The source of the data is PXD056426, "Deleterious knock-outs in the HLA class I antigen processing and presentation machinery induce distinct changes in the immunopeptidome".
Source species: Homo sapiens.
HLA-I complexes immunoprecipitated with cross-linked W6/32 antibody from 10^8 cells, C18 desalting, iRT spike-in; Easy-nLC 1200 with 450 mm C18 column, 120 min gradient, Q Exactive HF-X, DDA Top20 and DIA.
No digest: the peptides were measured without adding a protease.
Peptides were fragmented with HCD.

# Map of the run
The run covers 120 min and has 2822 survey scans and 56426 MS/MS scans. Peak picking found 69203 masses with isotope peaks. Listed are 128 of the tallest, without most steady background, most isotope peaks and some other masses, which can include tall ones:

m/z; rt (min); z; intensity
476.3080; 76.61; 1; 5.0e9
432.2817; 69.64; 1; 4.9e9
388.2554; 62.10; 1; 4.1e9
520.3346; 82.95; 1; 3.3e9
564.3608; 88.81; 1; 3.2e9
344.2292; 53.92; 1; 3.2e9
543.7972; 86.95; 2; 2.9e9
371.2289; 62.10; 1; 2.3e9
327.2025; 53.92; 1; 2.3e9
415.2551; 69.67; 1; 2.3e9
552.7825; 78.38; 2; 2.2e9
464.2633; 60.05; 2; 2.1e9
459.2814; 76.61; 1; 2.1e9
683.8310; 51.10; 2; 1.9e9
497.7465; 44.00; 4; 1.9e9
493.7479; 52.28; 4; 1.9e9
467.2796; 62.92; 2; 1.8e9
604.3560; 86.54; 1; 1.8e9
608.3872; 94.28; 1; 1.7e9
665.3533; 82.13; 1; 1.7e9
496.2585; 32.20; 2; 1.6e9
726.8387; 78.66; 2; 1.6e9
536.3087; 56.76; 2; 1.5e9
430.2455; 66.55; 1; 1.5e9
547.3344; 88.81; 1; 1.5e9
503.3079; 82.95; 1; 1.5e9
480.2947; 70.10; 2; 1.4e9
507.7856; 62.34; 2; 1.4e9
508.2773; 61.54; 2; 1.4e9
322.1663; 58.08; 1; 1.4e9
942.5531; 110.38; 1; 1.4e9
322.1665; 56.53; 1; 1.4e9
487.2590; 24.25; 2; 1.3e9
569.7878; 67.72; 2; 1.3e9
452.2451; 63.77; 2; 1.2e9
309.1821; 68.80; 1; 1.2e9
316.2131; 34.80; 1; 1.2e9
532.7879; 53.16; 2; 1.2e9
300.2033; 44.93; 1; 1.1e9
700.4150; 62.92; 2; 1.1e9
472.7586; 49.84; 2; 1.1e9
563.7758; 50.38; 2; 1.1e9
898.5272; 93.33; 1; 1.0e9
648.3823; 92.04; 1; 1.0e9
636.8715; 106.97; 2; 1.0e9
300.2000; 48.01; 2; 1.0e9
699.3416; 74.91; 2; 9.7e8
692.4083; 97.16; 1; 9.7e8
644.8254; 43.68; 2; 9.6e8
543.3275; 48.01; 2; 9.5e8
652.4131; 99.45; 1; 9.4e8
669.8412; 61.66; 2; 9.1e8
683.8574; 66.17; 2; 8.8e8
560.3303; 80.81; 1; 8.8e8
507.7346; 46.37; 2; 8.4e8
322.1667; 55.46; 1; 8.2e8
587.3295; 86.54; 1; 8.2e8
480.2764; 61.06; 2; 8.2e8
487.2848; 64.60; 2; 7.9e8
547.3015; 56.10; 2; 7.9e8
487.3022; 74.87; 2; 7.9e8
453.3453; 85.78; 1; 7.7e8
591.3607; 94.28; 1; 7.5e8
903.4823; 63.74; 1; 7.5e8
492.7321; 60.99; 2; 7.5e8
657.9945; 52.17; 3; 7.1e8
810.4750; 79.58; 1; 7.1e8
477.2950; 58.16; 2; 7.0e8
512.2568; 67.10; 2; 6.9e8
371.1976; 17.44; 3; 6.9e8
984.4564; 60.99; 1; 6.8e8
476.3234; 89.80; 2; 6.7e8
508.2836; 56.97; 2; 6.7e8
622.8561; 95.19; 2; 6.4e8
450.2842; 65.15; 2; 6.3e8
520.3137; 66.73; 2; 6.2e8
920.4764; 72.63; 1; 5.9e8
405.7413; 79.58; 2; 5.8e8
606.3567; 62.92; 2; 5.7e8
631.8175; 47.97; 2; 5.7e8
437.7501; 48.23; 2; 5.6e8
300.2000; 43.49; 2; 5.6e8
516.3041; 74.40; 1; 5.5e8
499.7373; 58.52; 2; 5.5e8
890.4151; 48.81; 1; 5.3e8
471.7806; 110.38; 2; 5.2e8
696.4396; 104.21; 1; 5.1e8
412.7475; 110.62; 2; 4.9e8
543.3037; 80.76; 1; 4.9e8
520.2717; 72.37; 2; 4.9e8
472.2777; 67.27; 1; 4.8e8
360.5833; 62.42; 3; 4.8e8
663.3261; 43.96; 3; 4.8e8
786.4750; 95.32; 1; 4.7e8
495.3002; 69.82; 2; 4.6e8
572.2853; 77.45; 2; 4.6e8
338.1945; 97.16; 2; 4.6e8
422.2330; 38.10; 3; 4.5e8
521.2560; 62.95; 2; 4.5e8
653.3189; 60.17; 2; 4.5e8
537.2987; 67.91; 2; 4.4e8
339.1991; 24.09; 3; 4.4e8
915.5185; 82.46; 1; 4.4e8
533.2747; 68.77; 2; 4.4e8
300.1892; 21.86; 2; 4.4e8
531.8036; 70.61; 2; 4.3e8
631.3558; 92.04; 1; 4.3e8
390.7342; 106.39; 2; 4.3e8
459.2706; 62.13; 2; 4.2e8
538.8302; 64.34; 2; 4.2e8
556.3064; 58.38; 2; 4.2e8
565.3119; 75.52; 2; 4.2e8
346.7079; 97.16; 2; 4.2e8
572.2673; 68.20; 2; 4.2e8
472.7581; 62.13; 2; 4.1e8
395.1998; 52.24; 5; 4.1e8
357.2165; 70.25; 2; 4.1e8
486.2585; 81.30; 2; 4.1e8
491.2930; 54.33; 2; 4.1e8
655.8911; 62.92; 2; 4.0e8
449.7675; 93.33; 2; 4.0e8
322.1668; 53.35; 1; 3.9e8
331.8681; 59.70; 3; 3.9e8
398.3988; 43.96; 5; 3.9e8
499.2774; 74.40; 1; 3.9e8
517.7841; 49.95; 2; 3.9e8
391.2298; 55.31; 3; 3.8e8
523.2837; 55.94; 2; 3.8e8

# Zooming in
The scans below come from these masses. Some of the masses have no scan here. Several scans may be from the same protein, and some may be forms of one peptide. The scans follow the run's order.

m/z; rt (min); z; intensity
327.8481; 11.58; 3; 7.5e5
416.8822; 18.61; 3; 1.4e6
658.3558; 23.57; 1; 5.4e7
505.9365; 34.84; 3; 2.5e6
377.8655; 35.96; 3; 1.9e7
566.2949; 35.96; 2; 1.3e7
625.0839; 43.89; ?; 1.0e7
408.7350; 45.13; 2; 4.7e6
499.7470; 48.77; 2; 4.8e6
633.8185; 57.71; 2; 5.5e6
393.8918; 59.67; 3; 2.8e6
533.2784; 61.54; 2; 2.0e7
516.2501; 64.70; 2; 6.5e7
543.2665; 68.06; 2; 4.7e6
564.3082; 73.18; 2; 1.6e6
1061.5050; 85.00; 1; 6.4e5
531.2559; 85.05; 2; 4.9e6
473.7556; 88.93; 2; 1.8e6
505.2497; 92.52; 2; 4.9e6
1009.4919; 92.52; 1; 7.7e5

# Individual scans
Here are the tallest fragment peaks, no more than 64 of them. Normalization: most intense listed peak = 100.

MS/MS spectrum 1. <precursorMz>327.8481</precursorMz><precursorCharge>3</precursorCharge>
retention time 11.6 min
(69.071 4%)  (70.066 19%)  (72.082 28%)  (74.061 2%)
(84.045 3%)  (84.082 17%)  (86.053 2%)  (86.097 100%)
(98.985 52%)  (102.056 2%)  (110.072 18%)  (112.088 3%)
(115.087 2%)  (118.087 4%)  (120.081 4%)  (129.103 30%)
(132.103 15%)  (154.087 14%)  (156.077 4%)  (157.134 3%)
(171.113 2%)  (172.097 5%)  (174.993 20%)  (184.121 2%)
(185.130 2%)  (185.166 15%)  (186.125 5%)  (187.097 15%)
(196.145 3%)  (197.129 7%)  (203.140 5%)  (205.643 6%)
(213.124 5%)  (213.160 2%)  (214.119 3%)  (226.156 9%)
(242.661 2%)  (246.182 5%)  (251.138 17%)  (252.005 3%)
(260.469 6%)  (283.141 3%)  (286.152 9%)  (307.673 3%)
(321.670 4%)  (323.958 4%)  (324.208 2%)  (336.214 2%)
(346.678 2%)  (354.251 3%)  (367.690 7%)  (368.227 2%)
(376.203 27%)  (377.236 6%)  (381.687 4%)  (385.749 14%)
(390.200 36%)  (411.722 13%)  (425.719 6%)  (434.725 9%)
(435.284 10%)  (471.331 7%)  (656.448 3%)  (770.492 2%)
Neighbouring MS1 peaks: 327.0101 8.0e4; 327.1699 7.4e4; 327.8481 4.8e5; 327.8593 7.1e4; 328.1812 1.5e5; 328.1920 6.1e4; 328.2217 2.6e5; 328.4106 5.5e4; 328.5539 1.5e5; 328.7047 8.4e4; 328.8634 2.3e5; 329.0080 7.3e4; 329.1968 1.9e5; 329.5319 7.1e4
Likeliest peptide: REERAHAL (prob. 95%)
What each peak is: imm(E-H2O) 84.045, imm(L/I) 86.097, imm(E) 102.056, imm(H) 110.072, imm(R-NH3) 112.088, y1 132.103, y2-H2O 185.130, y2 203.140, b2 286.152, b5²⁺ 321.670, b6-NH3²⁺ 381.687, b6²⁺ 390.200, b7²⁺ 425.719

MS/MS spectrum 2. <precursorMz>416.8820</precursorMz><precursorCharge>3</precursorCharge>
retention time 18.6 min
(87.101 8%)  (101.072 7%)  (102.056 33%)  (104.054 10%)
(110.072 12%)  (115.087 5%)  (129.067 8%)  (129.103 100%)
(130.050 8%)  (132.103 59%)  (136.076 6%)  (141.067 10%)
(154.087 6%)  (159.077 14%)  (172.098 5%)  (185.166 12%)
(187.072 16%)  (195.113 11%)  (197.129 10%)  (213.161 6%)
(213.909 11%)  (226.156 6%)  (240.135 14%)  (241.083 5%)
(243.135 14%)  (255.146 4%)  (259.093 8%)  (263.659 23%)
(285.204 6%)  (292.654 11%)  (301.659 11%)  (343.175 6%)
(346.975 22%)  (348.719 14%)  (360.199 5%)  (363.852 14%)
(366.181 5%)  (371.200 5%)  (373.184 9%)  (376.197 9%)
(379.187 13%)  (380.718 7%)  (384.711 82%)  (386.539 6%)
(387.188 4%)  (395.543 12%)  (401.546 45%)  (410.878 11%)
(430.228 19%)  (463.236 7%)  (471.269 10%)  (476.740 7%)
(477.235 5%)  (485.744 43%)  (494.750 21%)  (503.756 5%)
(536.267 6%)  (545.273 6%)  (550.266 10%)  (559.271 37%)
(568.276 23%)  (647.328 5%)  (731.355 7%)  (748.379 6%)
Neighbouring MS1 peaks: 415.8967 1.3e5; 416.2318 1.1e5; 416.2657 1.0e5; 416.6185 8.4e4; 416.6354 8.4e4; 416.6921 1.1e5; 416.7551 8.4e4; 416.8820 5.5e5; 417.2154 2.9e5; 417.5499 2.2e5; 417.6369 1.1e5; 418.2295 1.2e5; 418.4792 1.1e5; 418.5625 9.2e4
Likeliest peptide: GERKMEKEEL (prob. 99%)
What each peak is: imm(E) 102.056, imm(M) 104.054, y1 132.103, a2 159.077, b2 187.072, y2-H2O 243.135, b5-H2O²⁺ 292.654, b5²⁺ 301.659, b3 343.175, b6²⁺ 366.181, EKE internal 387.188, prec-H2O³⁺ 410.878, b7²⁺ 430.228, b4 471.269, b8-H2O²⁺ 485.744, b8²⁺ 494.750, b9-H2O²⁺ 550.266, b9²⁺ 559.271, y5 647.328, b6 731.355

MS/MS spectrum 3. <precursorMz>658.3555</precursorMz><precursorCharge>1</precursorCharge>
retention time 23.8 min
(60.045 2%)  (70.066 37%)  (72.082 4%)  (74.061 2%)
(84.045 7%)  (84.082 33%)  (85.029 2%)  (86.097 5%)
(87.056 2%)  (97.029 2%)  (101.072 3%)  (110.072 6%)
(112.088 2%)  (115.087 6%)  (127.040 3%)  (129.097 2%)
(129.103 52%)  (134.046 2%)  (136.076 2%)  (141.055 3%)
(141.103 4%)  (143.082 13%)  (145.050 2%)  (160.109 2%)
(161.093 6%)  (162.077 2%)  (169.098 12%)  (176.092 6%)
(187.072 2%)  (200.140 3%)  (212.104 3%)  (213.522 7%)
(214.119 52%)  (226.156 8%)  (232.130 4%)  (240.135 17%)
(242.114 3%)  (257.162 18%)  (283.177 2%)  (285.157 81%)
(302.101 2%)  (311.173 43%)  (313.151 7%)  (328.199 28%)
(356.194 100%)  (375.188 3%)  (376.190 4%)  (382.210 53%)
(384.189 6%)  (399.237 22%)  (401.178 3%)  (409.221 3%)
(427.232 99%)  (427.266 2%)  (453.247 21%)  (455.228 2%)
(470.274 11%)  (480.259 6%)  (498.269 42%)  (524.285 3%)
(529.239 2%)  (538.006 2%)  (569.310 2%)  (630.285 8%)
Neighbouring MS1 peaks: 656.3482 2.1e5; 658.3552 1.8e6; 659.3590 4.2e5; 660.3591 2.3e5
Likeliest peptide: AAAAAAAAA (prob. 75%); NVAAAAAA (prob. 20%)
Another sequence also explains some of the peaks.
What each peak is, taking the likeliest candidate: a2 115.087, b2 143.082, y2 161.093, b3 214.119, y3 232.130, a4 257.162, b4 285.157, a5 328.199, b5 356.194, a6 399.237, b6-H2O 409.221, b6 427.232, a7 470.274, b7-H2O 480.259, b7 498.269, b8 569.310

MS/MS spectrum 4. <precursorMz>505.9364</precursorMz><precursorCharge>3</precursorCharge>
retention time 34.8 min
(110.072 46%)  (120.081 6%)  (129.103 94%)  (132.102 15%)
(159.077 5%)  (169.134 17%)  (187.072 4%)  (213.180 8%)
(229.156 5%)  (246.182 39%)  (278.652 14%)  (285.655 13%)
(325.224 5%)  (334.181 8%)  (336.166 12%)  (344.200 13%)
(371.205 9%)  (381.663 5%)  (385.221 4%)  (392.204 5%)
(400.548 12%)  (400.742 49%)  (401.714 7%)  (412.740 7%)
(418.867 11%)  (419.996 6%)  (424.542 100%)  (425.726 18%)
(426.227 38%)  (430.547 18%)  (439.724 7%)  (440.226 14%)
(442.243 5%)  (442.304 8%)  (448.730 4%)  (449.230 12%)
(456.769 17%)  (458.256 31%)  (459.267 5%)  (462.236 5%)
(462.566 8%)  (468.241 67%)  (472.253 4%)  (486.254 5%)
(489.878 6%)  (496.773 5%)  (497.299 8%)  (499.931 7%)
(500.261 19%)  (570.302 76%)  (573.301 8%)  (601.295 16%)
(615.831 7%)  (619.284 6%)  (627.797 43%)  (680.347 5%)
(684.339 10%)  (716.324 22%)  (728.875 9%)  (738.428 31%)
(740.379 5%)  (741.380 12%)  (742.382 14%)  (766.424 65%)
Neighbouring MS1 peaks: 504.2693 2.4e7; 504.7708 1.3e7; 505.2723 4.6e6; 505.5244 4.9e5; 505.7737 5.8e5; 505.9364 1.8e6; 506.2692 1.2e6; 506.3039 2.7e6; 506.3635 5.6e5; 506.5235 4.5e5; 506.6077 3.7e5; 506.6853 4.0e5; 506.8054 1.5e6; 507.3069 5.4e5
Likeliest peptide: REVSEDRRQDLL (prob. 99%)
What each peak is: y1 132.102, b3 385.221, y6²⁺ 400.742, y7²⁺ 458.256, b4 472.253, prec-H2O³⁺ 499.931, prec-NH3³⁺ 500.261, a5 573.301, b5 601.295, y10²⁺ 615.831, b10-NH3²⁺ 627.797, y11²⁺ 680.347, b11-NH3²⁺ 684.339, b6 716.324

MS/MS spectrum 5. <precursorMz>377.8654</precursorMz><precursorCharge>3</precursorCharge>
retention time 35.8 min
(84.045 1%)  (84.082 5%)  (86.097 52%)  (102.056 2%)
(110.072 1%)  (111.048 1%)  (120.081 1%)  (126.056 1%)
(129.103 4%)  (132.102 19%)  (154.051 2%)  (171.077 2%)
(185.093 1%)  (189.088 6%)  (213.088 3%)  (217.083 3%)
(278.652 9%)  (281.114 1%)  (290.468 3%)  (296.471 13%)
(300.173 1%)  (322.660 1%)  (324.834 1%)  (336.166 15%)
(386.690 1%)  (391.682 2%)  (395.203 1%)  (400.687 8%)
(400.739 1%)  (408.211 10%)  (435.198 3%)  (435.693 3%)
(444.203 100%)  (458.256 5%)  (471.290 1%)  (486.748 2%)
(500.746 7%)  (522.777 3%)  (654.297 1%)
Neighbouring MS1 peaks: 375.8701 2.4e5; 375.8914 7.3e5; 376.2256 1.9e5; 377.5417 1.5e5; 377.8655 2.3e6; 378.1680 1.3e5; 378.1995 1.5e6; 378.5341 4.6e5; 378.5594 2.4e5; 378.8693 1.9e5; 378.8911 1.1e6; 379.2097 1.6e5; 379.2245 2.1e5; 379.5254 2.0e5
Compared with scan 4, the neutral mass is about 384.21 Da lighter. Recurring here: that scan's y1, y6²⁺ and y7²⁺. Shifted by that mass: that scan's b5 to 217.083 (b2 here).
Likeliest peptide: SEDRRQDLL (prob. 99%)
What each peak is: imm(E-H2O) 84.045, imm(L/I) 86.097, imm(E) 102.056, y1 132.102, a2 189.088, b2 217.083, b5²⁺ 322.660, b6²⁺ 386.690, y6²⁺ 400.739, b7-H2O²⁺ 435.198, b7-NH3²⁺ 435.693, b7²⁺ 444.203, y7²⁺ 458.256, b8²⁺ 500.746, y8²⁺ 522.777

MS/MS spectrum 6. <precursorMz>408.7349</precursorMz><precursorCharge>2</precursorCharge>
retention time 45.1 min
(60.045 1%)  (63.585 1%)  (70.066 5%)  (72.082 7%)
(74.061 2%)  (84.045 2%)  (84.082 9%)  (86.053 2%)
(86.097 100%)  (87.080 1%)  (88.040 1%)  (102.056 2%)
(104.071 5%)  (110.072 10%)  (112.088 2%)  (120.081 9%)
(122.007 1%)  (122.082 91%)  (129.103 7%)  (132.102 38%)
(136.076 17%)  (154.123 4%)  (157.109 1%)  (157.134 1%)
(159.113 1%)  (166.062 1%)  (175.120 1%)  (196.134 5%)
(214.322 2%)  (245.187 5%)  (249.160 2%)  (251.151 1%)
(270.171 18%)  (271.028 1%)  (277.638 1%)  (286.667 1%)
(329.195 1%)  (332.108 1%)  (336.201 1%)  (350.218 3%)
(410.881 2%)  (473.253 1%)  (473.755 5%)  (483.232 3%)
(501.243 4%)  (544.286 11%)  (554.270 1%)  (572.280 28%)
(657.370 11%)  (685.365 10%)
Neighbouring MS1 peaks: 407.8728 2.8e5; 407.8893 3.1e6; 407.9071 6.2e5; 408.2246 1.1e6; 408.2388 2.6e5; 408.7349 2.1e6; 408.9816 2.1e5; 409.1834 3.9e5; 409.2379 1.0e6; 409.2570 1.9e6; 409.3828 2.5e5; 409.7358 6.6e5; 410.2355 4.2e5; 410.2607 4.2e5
Likeliest peptide: REAGSALL (prob. 85%)
What each peak is: imm(S) 60.045, imm(E-H2O) 84.045, imm(L/I) 86.097, imm(E) 102.056, imm(R-NH3) 112.088, y1 132.102, y2 245.187, b6-H2O²⁺ 277.638, a3 329.195, b5-H2O 483.232, b5 501.243, a6 544.286, b6-H2O 554.270, b6 572.280, a7 657.370, b7 685.365

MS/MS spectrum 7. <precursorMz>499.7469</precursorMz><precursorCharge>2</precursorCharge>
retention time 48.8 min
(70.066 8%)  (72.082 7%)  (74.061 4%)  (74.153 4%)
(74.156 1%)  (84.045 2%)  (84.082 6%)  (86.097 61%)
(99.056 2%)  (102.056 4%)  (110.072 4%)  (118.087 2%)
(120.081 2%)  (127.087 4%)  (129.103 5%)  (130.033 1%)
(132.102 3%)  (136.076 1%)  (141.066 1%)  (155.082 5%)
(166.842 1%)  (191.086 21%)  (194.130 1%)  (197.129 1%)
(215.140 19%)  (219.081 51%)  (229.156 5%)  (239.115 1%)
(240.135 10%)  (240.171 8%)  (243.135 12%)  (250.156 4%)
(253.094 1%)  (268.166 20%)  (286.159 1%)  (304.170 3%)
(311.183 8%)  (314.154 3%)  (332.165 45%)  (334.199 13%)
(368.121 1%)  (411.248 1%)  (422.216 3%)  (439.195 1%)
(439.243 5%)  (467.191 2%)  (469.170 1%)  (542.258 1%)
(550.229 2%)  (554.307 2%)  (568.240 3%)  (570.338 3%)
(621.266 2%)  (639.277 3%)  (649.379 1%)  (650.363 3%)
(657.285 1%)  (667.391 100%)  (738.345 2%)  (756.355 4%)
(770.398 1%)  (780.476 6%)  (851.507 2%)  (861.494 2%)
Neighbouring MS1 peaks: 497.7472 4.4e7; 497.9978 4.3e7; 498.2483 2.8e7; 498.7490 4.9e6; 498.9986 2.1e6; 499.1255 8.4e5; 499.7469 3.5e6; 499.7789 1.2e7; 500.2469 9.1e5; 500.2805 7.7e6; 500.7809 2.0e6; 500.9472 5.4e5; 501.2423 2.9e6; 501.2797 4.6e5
Likeliest peptide: LEVDDHTAV (prob. 98%)
What each peak is: imm(V) 72.082, imm(T) 74.061, imm(E-H2O) 84.045, imm(L/I) 86.097, imm(E) 102.056, imm(H) 110.072, y1 118.087, a2 215.140, b2 243.135, DDH internal 368.121, VDDH internal 467.191, DDHT internal 469.170, y5 542.258, y6-H2O 639.277, y6 657.285, y7-H2O 738.345, y7 756.355

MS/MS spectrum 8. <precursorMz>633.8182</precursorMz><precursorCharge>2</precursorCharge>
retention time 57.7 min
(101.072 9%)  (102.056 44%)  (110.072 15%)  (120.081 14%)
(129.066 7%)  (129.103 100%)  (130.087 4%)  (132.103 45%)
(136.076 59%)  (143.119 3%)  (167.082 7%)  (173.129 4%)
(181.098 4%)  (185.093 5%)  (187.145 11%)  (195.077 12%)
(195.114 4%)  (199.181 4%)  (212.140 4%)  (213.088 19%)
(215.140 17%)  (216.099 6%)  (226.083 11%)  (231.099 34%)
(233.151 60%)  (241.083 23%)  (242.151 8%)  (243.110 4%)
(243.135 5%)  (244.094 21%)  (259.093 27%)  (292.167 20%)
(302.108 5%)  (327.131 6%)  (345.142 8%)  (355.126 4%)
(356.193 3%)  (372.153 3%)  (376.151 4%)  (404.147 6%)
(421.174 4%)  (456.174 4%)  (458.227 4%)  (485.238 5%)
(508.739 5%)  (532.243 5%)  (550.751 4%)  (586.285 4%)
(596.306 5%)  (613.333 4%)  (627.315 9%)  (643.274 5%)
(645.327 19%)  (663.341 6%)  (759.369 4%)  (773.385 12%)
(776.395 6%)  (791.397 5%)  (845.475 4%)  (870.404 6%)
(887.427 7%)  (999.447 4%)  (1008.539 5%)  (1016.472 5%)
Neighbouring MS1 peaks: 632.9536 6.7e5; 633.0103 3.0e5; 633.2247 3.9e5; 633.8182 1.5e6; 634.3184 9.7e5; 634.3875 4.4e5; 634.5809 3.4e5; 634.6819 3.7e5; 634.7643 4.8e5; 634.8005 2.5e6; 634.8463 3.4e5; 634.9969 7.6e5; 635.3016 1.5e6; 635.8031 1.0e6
Likeliest peptide: EEYKLQNETL (prob. 99%)
What each peak is: imm(Q) 101.072, a1 102.056, y1 132.103, imm(Y) 136.076, y2-H2O 215.140, NE-CO internal 216.099, NE-H2O internal 226.083, a2 231.099, y2 233.151, b2-H2O 241.083, LQ internal 242.151, QN internal 243.110, NE internal 244.094, b2 259.093, YK internal 292.167, NET-H2O internal 327.131, NET internal 345.142, LQN internal 356.193, QNE internal 372.153, b3-H2O 404.147, y4-H2O 458.227, LQNE internal 485.238, b8-H2O²⁺ 508.739, b4-H2O 532.243, y5-H2O 586.285, b5-H2O 645.327, b5 663.341, b6-H2O 773.385, b6 791.397, y7 845.475, b7-H2O 887.427, y8 1008.539, b8-H2O 1016.472

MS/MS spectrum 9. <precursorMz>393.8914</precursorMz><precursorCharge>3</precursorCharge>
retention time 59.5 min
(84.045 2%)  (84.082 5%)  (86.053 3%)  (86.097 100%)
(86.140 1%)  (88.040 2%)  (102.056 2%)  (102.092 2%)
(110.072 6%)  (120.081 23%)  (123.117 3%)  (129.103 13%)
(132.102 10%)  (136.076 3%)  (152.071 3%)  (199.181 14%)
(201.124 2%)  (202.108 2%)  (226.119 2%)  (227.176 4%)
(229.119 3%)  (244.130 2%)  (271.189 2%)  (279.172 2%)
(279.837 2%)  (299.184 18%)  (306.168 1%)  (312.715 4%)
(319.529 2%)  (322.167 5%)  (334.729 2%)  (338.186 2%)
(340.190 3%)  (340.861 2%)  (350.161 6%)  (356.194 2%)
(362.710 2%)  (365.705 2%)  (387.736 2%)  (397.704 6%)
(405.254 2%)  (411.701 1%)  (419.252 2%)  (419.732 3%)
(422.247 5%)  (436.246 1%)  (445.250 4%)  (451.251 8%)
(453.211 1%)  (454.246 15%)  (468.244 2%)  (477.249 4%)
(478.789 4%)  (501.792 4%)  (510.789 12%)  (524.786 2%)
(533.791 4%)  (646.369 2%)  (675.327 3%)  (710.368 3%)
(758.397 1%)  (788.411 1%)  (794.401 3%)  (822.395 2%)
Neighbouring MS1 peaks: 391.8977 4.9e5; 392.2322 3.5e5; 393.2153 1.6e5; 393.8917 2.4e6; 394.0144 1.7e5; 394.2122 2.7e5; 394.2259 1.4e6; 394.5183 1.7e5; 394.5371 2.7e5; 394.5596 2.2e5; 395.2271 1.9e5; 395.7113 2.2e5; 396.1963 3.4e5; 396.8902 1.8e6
Likeliest peptide: ILDKGRAM[Oxidation]FL (prob. 99%)
What each peak is: imm(K-NH3) 84.082, imm(L/I) 86.097, imm(D) 88.040, imm(F) 120.081, y1 132.102, a2 199.181, LD-CO internal 201.124, b2 227.176, LD internal 229.119, DK internal 244.130, y2 279.172, y9³⁺ 356.194, y7-CH4SO²⁺ 387.736, y7²⁺ 419.732, y8-CH4SO²⁺ 445.250, b8²⁺ 451.251, y8-H2O²⁺ 468.244, y8²⁺ 477.249, y9-CH4SO²⁺ 501.792, b9²⁺ 524.786, y9²⁺ 533.791, y6-CH4SO 646.369, y6 710.368

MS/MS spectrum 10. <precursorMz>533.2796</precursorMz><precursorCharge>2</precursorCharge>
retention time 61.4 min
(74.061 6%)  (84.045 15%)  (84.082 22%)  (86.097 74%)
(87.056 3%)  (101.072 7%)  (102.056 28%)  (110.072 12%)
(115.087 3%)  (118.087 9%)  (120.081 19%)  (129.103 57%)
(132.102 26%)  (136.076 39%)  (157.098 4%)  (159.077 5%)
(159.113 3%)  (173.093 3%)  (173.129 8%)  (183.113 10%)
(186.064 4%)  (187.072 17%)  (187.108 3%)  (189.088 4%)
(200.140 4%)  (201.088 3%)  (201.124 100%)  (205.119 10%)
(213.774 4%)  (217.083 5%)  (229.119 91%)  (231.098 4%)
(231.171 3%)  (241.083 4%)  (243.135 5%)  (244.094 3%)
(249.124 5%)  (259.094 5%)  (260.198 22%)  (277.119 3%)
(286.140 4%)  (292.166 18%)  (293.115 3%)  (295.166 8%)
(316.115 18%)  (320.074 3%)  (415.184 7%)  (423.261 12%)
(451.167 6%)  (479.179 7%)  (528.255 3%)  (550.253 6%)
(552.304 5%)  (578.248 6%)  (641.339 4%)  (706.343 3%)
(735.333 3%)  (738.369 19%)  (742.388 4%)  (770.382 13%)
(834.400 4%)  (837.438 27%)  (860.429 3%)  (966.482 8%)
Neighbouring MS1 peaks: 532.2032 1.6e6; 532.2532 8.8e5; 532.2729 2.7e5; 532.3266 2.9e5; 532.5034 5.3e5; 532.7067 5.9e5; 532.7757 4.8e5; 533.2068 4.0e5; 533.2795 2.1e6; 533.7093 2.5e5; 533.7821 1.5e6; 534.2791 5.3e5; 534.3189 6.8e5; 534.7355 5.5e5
Likeliest peptide: VEVGEEYKL (prob. 99%)
What each peak is: imm(E-H2O) 84.045, imm(K-NH3) 84.082, imm(L/I) 86.097, imm(E) 102.056, VG-CO internal 129.103, y1 132.102, imm(Y) 136.076, VG internal 157.098, GE-CO internal 159.077, GE internal 187.072, a2 201.124, b2 229.119, EE-CO internal 231.098, EE-H2O internal 241.083, EE internal 259.094, y2 260.198, EVG internal 286.140, YK internal 292.166, EY internal 293.115, GEE internal 316.115, EVGE internal 415.184, y3 423.261, GEEY internal 479.179, EEYK internal 550.253, y4 552.304, y6 738.369, y7 837.438, y8 966.482

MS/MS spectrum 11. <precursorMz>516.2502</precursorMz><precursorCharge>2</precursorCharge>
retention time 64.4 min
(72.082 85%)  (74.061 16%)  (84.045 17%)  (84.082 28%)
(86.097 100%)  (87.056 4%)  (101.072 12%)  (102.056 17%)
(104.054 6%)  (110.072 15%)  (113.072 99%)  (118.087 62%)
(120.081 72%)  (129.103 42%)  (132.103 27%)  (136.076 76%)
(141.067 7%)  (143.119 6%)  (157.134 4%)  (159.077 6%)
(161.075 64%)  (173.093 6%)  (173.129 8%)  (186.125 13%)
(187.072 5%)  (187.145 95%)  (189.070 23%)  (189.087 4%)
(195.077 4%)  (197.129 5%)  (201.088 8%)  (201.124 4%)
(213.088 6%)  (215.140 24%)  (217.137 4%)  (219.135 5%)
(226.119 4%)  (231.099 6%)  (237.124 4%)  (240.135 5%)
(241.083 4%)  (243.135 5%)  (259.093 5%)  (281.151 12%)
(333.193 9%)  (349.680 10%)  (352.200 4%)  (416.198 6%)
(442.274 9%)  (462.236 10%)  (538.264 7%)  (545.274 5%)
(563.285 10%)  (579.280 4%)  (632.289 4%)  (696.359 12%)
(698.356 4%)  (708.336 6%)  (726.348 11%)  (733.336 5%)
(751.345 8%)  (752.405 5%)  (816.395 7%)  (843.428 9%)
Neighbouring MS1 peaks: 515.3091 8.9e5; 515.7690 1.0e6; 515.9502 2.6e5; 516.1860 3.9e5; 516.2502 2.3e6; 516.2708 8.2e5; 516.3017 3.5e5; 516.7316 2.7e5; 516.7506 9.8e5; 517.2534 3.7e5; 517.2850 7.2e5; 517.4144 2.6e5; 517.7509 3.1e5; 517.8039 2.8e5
Likeliest peptide: GMFGKETYV (prob. 98%)
What each peak is: imm(V) 72.082, imm(T) 74.061, imm(E-H2O) 84.045, imm(K-NH3) 84.082, imm(E) 102.056, imm(M) 104.054, y1 118.087, imm(F) 120.081, imm(Y) 136.076, a2 161.075, b2 189.070, y2 281.151, FGK internal 333.193, FGKE internal 462.236, b6-H2O 632.289, y6 696.359, b7-H2O 733.336, b7 751.345, y7 843.428

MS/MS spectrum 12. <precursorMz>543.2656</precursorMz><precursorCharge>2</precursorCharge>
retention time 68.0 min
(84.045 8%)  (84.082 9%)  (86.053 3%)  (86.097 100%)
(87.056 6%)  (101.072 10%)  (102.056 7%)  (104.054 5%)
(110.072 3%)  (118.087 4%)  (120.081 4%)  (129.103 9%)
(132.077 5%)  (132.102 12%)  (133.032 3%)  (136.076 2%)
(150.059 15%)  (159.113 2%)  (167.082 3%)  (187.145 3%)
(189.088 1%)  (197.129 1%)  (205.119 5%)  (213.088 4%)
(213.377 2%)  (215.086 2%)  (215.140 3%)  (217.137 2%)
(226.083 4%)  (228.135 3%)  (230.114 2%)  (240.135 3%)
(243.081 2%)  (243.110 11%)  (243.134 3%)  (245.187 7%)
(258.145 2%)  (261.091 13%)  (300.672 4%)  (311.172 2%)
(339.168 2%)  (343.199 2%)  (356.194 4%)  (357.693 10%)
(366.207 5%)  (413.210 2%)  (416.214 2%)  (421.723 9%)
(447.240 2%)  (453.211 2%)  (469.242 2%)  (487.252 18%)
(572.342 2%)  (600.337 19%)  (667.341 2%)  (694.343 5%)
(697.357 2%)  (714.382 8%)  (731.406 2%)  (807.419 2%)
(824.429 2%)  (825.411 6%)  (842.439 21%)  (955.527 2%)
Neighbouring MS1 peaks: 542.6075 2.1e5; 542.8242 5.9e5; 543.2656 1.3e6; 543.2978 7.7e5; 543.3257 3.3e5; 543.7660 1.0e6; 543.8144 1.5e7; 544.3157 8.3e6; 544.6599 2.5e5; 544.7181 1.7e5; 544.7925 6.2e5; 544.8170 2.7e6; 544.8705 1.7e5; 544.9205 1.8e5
Likeliest peptide: KESTTFIEM (prob. 85%); DQQNNKPEI (prob. 5%)
Another sequence also explains some of the peaks.
What each peak is, taking the likeliest candidate: imm(E-H2O) 84.045, imm(K-NH3) 84.082, imm(L/I) 86.097, imm(E) 102.056, imm(M) 104.054, imm(F) 120.081, y1 150.059, b2-H2O 240.135, b2 258.145, y2-H2O 261.091, b6 694.343, b7 807.419
Looks chimeric with: KESAAINQIL [z=2] - y1 132.102, y2 245.187, b4 416.214, b5 487.252, b6 600.337, b7 714.382, b8 842.439, b9 955.527

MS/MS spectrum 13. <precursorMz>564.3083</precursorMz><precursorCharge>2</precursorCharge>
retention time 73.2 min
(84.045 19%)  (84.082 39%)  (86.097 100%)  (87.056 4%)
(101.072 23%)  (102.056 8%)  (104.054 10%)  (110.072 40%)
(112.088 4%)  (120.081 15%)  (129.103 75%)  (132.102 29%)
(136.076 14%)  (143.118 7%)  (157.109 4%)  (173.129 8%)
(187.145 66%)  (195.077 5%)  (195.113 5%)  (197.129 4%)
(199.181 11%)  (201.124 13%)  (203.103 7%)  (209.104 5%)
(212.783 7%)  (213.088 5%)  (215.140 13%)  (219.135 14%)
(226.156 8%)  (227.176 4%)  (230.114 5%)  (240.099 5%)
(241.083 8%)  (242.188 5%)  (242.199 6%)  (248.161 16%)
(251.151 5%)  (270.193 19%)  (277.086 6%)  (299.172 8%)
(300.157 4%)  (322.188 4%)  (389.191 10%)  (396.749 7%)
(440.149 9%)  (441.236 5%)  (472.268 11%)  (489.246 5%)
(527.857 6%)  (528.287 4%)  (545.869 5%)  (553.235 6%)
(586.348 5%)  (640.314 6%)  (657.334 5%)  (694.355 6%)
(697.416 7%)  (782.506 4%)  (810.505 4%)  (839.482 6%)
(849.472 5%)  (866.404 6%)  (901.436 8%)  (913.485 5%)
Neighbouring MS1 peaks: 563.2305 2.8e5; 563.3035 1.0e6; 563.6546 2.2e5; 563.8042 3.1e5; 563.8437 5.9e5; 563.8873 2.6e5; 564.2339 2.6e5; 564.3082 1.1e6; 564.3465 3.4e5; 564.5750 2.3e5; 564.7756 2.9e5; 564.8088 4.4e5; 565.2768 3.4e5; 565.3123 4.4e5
Likeliest peptide: TLM[Oxidation]EYLIKT (prob. 70%)
What each peak is: imm(E-H2O) 84.045, imm(K-NH3) 84.082, imm(L/I) 86.097, y1-H2O 102.056, imm(M) 104.054, imm(Y) 136.076, a2 187.145, b2-H2O 197.129, b2 215.140, y2 248.161, M[Oxidation]EY internal 440.149, LM[Oxidation]EY internal 553.235, y7-CH4SO 849.472, y7 913.485

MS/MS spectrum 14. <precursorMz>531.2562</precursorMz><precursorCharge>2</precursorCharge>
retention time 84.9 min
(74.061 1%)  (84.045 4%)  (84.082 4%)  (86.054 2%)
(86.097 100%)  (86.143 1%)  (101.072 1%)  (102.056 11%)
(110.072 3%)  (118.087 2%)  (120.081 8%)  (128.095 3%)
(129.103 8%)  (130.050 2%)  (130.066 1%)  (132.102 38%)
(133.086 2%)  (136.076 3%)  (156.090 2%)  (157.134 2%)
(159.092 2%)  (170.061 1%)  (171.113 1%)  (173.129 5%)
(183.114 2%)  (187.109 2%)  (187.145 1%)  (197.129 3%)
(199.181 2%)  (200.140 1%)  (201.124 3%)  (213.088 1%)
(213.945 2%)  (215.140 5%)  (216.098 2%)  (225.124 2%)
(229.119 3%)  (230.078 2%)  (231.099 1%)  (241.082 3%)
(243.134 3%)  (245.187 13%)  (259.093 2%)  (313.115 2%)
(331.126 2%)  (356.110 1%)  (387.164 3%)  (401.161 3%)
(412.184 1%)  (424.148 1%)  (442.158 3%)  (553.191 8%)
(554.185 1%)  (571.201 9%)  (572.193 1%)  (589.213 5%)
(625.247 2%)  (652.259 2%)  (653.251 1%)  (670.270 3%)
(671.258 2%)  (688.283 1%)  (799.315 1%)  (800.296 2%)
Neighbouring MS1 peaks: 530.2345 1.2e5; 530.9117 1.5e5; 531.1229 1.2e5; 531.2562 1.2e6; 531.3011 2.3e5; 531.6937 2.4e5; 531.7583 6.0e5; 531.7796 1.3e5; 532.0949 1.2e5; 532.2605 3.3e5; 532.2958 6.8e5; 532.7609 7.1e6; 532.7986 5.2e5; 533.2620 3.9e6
Likeliest peptide: EEDNTVELL (prob. 99%)
What each peak is: imm(T) 74.061, imm(E-H2O) 84.045, imm(L/I) 86.097, a1 102.056, y1 132.102, TV-CO internal 173.129, TV-H2O internal 183.114, TV internal 201.124, EL-CO internal 215.140, NT internal 216.098, EL-H2O internal 225.124, VE internal 229.119, DN internal 230.078, a2 231.099, b2-H2O 241.082, EL internal 243.134, y2 245.187, b2 259.093, DNT-H2O internal 313.115, DNT internal 331.126, b3-H2O 356.110, b5-H2O 571.201, b5 589.213, b6-H2O 670.270, b6-NH3 671.258, b6 688.283, b7-H2O 799.315, b7-NH3 800.296

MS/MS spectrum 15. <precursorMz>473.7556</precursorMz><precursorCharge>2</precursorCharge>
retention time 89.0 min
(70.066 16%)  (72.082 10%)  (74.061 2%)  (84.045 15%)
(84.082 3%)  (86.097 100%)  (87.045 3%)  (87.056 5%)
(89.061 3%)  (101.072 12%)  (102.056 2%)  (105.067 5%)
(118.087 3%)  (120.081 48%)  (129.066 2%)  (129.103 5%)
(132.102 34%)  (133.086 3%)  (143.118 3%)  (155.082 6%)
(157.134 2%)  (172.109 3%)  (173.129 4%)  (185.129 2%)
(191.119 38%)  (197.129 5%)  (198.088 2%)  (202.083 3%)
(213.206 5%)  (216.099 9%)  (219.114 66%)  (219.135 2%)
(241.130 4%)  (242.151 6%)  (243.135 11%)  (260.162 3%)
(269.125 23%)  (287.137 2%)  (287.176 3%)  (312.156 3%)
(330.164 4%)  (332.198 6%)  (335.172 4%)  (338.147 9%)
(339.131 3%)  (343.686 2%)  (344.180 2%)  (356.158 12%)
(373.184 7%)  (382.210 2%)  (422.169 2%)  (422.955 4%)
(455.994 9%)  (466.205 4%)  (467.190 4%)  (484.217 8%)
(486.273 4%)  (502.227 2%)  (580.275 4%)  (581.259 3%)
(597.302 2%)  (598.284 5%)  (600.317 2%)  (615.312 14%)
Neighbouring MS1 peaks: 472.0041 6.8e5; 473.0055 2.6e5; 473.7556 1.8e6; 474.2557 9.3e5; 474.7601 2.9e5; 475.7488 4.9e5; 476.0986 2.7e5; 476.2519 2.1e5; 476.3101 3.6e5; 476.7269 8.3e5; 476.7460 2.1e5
Likeliest peptide: FALPGNSQL (prob. 99%)
What each peak is: imm(P) 70.066, imm(Q-NH3) 84.045, imm(L/I) 86.097, imm(N) 87.056, imm(Q) 101.072, imm(F) 120.081, y1 132.102, PG internal 155.082, AL-CO internal 157.134, AL internal 185.129, a2 191.119, SQ-H2O internal 198.088, NS internal 202.083, SQ internal 216.099, b2 219.114, y2-H2O 242.151, y2-NH3 243.135, y2 260.162, PGN internal 269.125, y3-NH3 330.164, b3 332.198, PGNS internal 356.158, LPGN internal 382.210, PGNSQ internal 484.217, b5 486.273, y6-H2O 597.302, y6-NH3 598.284, b6 600.317, y6 615.312

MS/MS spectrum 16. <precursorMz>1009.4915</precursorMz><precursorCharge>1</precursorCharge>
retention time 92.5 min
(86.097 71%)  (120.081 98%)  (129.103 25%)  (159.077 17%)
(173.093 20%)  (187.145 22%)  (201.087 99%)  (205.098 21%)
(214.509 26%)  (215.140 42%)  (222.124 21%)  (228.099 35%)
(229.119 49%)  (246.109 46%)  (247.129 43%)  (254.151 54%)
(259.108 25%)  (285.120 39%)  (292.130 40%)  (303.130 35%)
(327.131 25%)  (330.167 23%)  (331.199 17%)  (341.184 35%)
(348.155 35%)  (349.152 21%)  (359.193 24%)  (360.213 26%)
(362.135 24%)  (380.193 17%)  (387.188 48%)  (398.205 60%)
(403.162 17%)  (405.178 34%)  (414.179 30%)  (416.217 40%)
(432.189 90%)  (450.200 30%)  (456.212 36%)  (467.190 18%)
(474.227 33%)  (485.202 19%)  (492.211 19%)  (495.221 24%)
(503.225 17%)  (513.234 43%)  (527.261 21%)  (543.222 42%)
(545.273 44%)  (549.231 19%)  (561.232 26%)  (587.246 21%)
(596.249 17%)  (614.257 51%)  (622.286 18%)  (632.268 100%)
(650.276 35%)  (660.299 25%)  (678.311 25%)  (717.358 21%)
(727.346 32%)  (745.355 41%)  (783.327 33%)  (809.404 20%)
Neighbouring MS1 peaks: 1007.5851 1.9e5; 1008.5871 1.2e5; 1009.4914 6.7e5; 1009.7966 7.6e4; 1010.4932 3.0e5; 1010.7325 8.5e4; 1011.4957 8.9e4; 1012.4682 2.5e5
Likeliest peptide: AEFGSGTLDL (prob. 99%)
What each peak is: imm(L/I) 86.097, imm(F) 120.081, a2 173.093, b2 201.087, SGT-H2O internal 228.099, y2-H2O 229.119, SGT internal 246.109, y2 247.129, FGS internal 292.130, GSGT internal 303.130, TLD internal 330.167, b3 348.155, FGSG internal 349.152, SGTL internal 359.193, y3 360.213, GTLD internal 387.188, b4 405.178, b5 492.211, b6 549.231, a7 622.286, b7-H2O 632.268, b7 650.276, b8-H2O 745.355, y8 809.404

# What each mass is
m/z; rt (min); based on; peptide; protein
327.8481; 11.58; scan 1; REERAHAL; EPN1
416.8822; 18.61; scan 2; GERKMEKEEL; ANAPC5
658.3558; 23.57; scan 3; AAAAAAAAA (uncertain); EPPK1 (or a close relative), if the peptide is right
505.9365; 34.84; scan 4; REVSEDRRQDLL; EPPK1
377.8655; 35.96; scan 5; SEDRRQDLL; EPPK1
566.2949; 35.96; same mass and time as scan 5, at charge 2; SEDRRQDLL; EPPK1
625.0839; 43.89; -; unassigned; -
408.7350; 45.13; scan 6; REAGSALL; CCNA2
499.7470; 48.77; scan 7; LEVDDHTAV; EPPK1
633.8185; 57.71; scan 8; EEYKLQNETL; CCNA2
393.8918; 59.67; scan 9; ILDKGRAM[Oxidation]FL; ANAPC5
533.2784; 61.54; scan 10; VEVGEEYKL; CCNA2 (or a close relative)
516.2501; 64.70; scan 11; GMFGKETYV; EPPK1
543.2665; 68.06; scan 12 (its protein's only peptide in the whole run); KESTTFIEM; PIGH (rests on one peptide)
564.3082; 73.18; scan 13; TLM[Oxidation]EYLIKT (uncertain); EPN1, if the peptide is right
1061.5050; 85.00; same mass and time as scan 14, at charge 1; EEDNTVELL; NAT8L
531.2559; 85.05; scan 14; EEDNTVELL; NAT8L
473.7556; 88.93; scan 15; FALPGNSQL; CYB5RL
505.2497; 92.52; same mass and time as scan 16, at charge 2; AEFGSGTLDL; EPPK1
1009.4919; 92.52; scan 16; AEFGSGTLDL; EPPK1

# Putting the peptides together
- Scans 2 and 9: 2 peptides of Anaphase-promoting complex subunit 5 (ANAPC5, Q9UJX4). These scans cover residues 183-192 and 657-666 of its 755 residues.
- Scans 4, 5, 7, 11 and 16: 5 peptides of Epiplakin (EPPK1, P58107). These scans cover residues 1440-1448, 1632-1640, 2461-2472 and 2555-2564 of its 5088 residues. Scan 3 may belong here too.
- Scans 6, 8 and 10: 3 peptides of Cyclin-A2 (CCNA2, P20248). These scans cover residues 12-19 and 219-232 of its 432 residues. 1 of the peptides could also come from a close relative.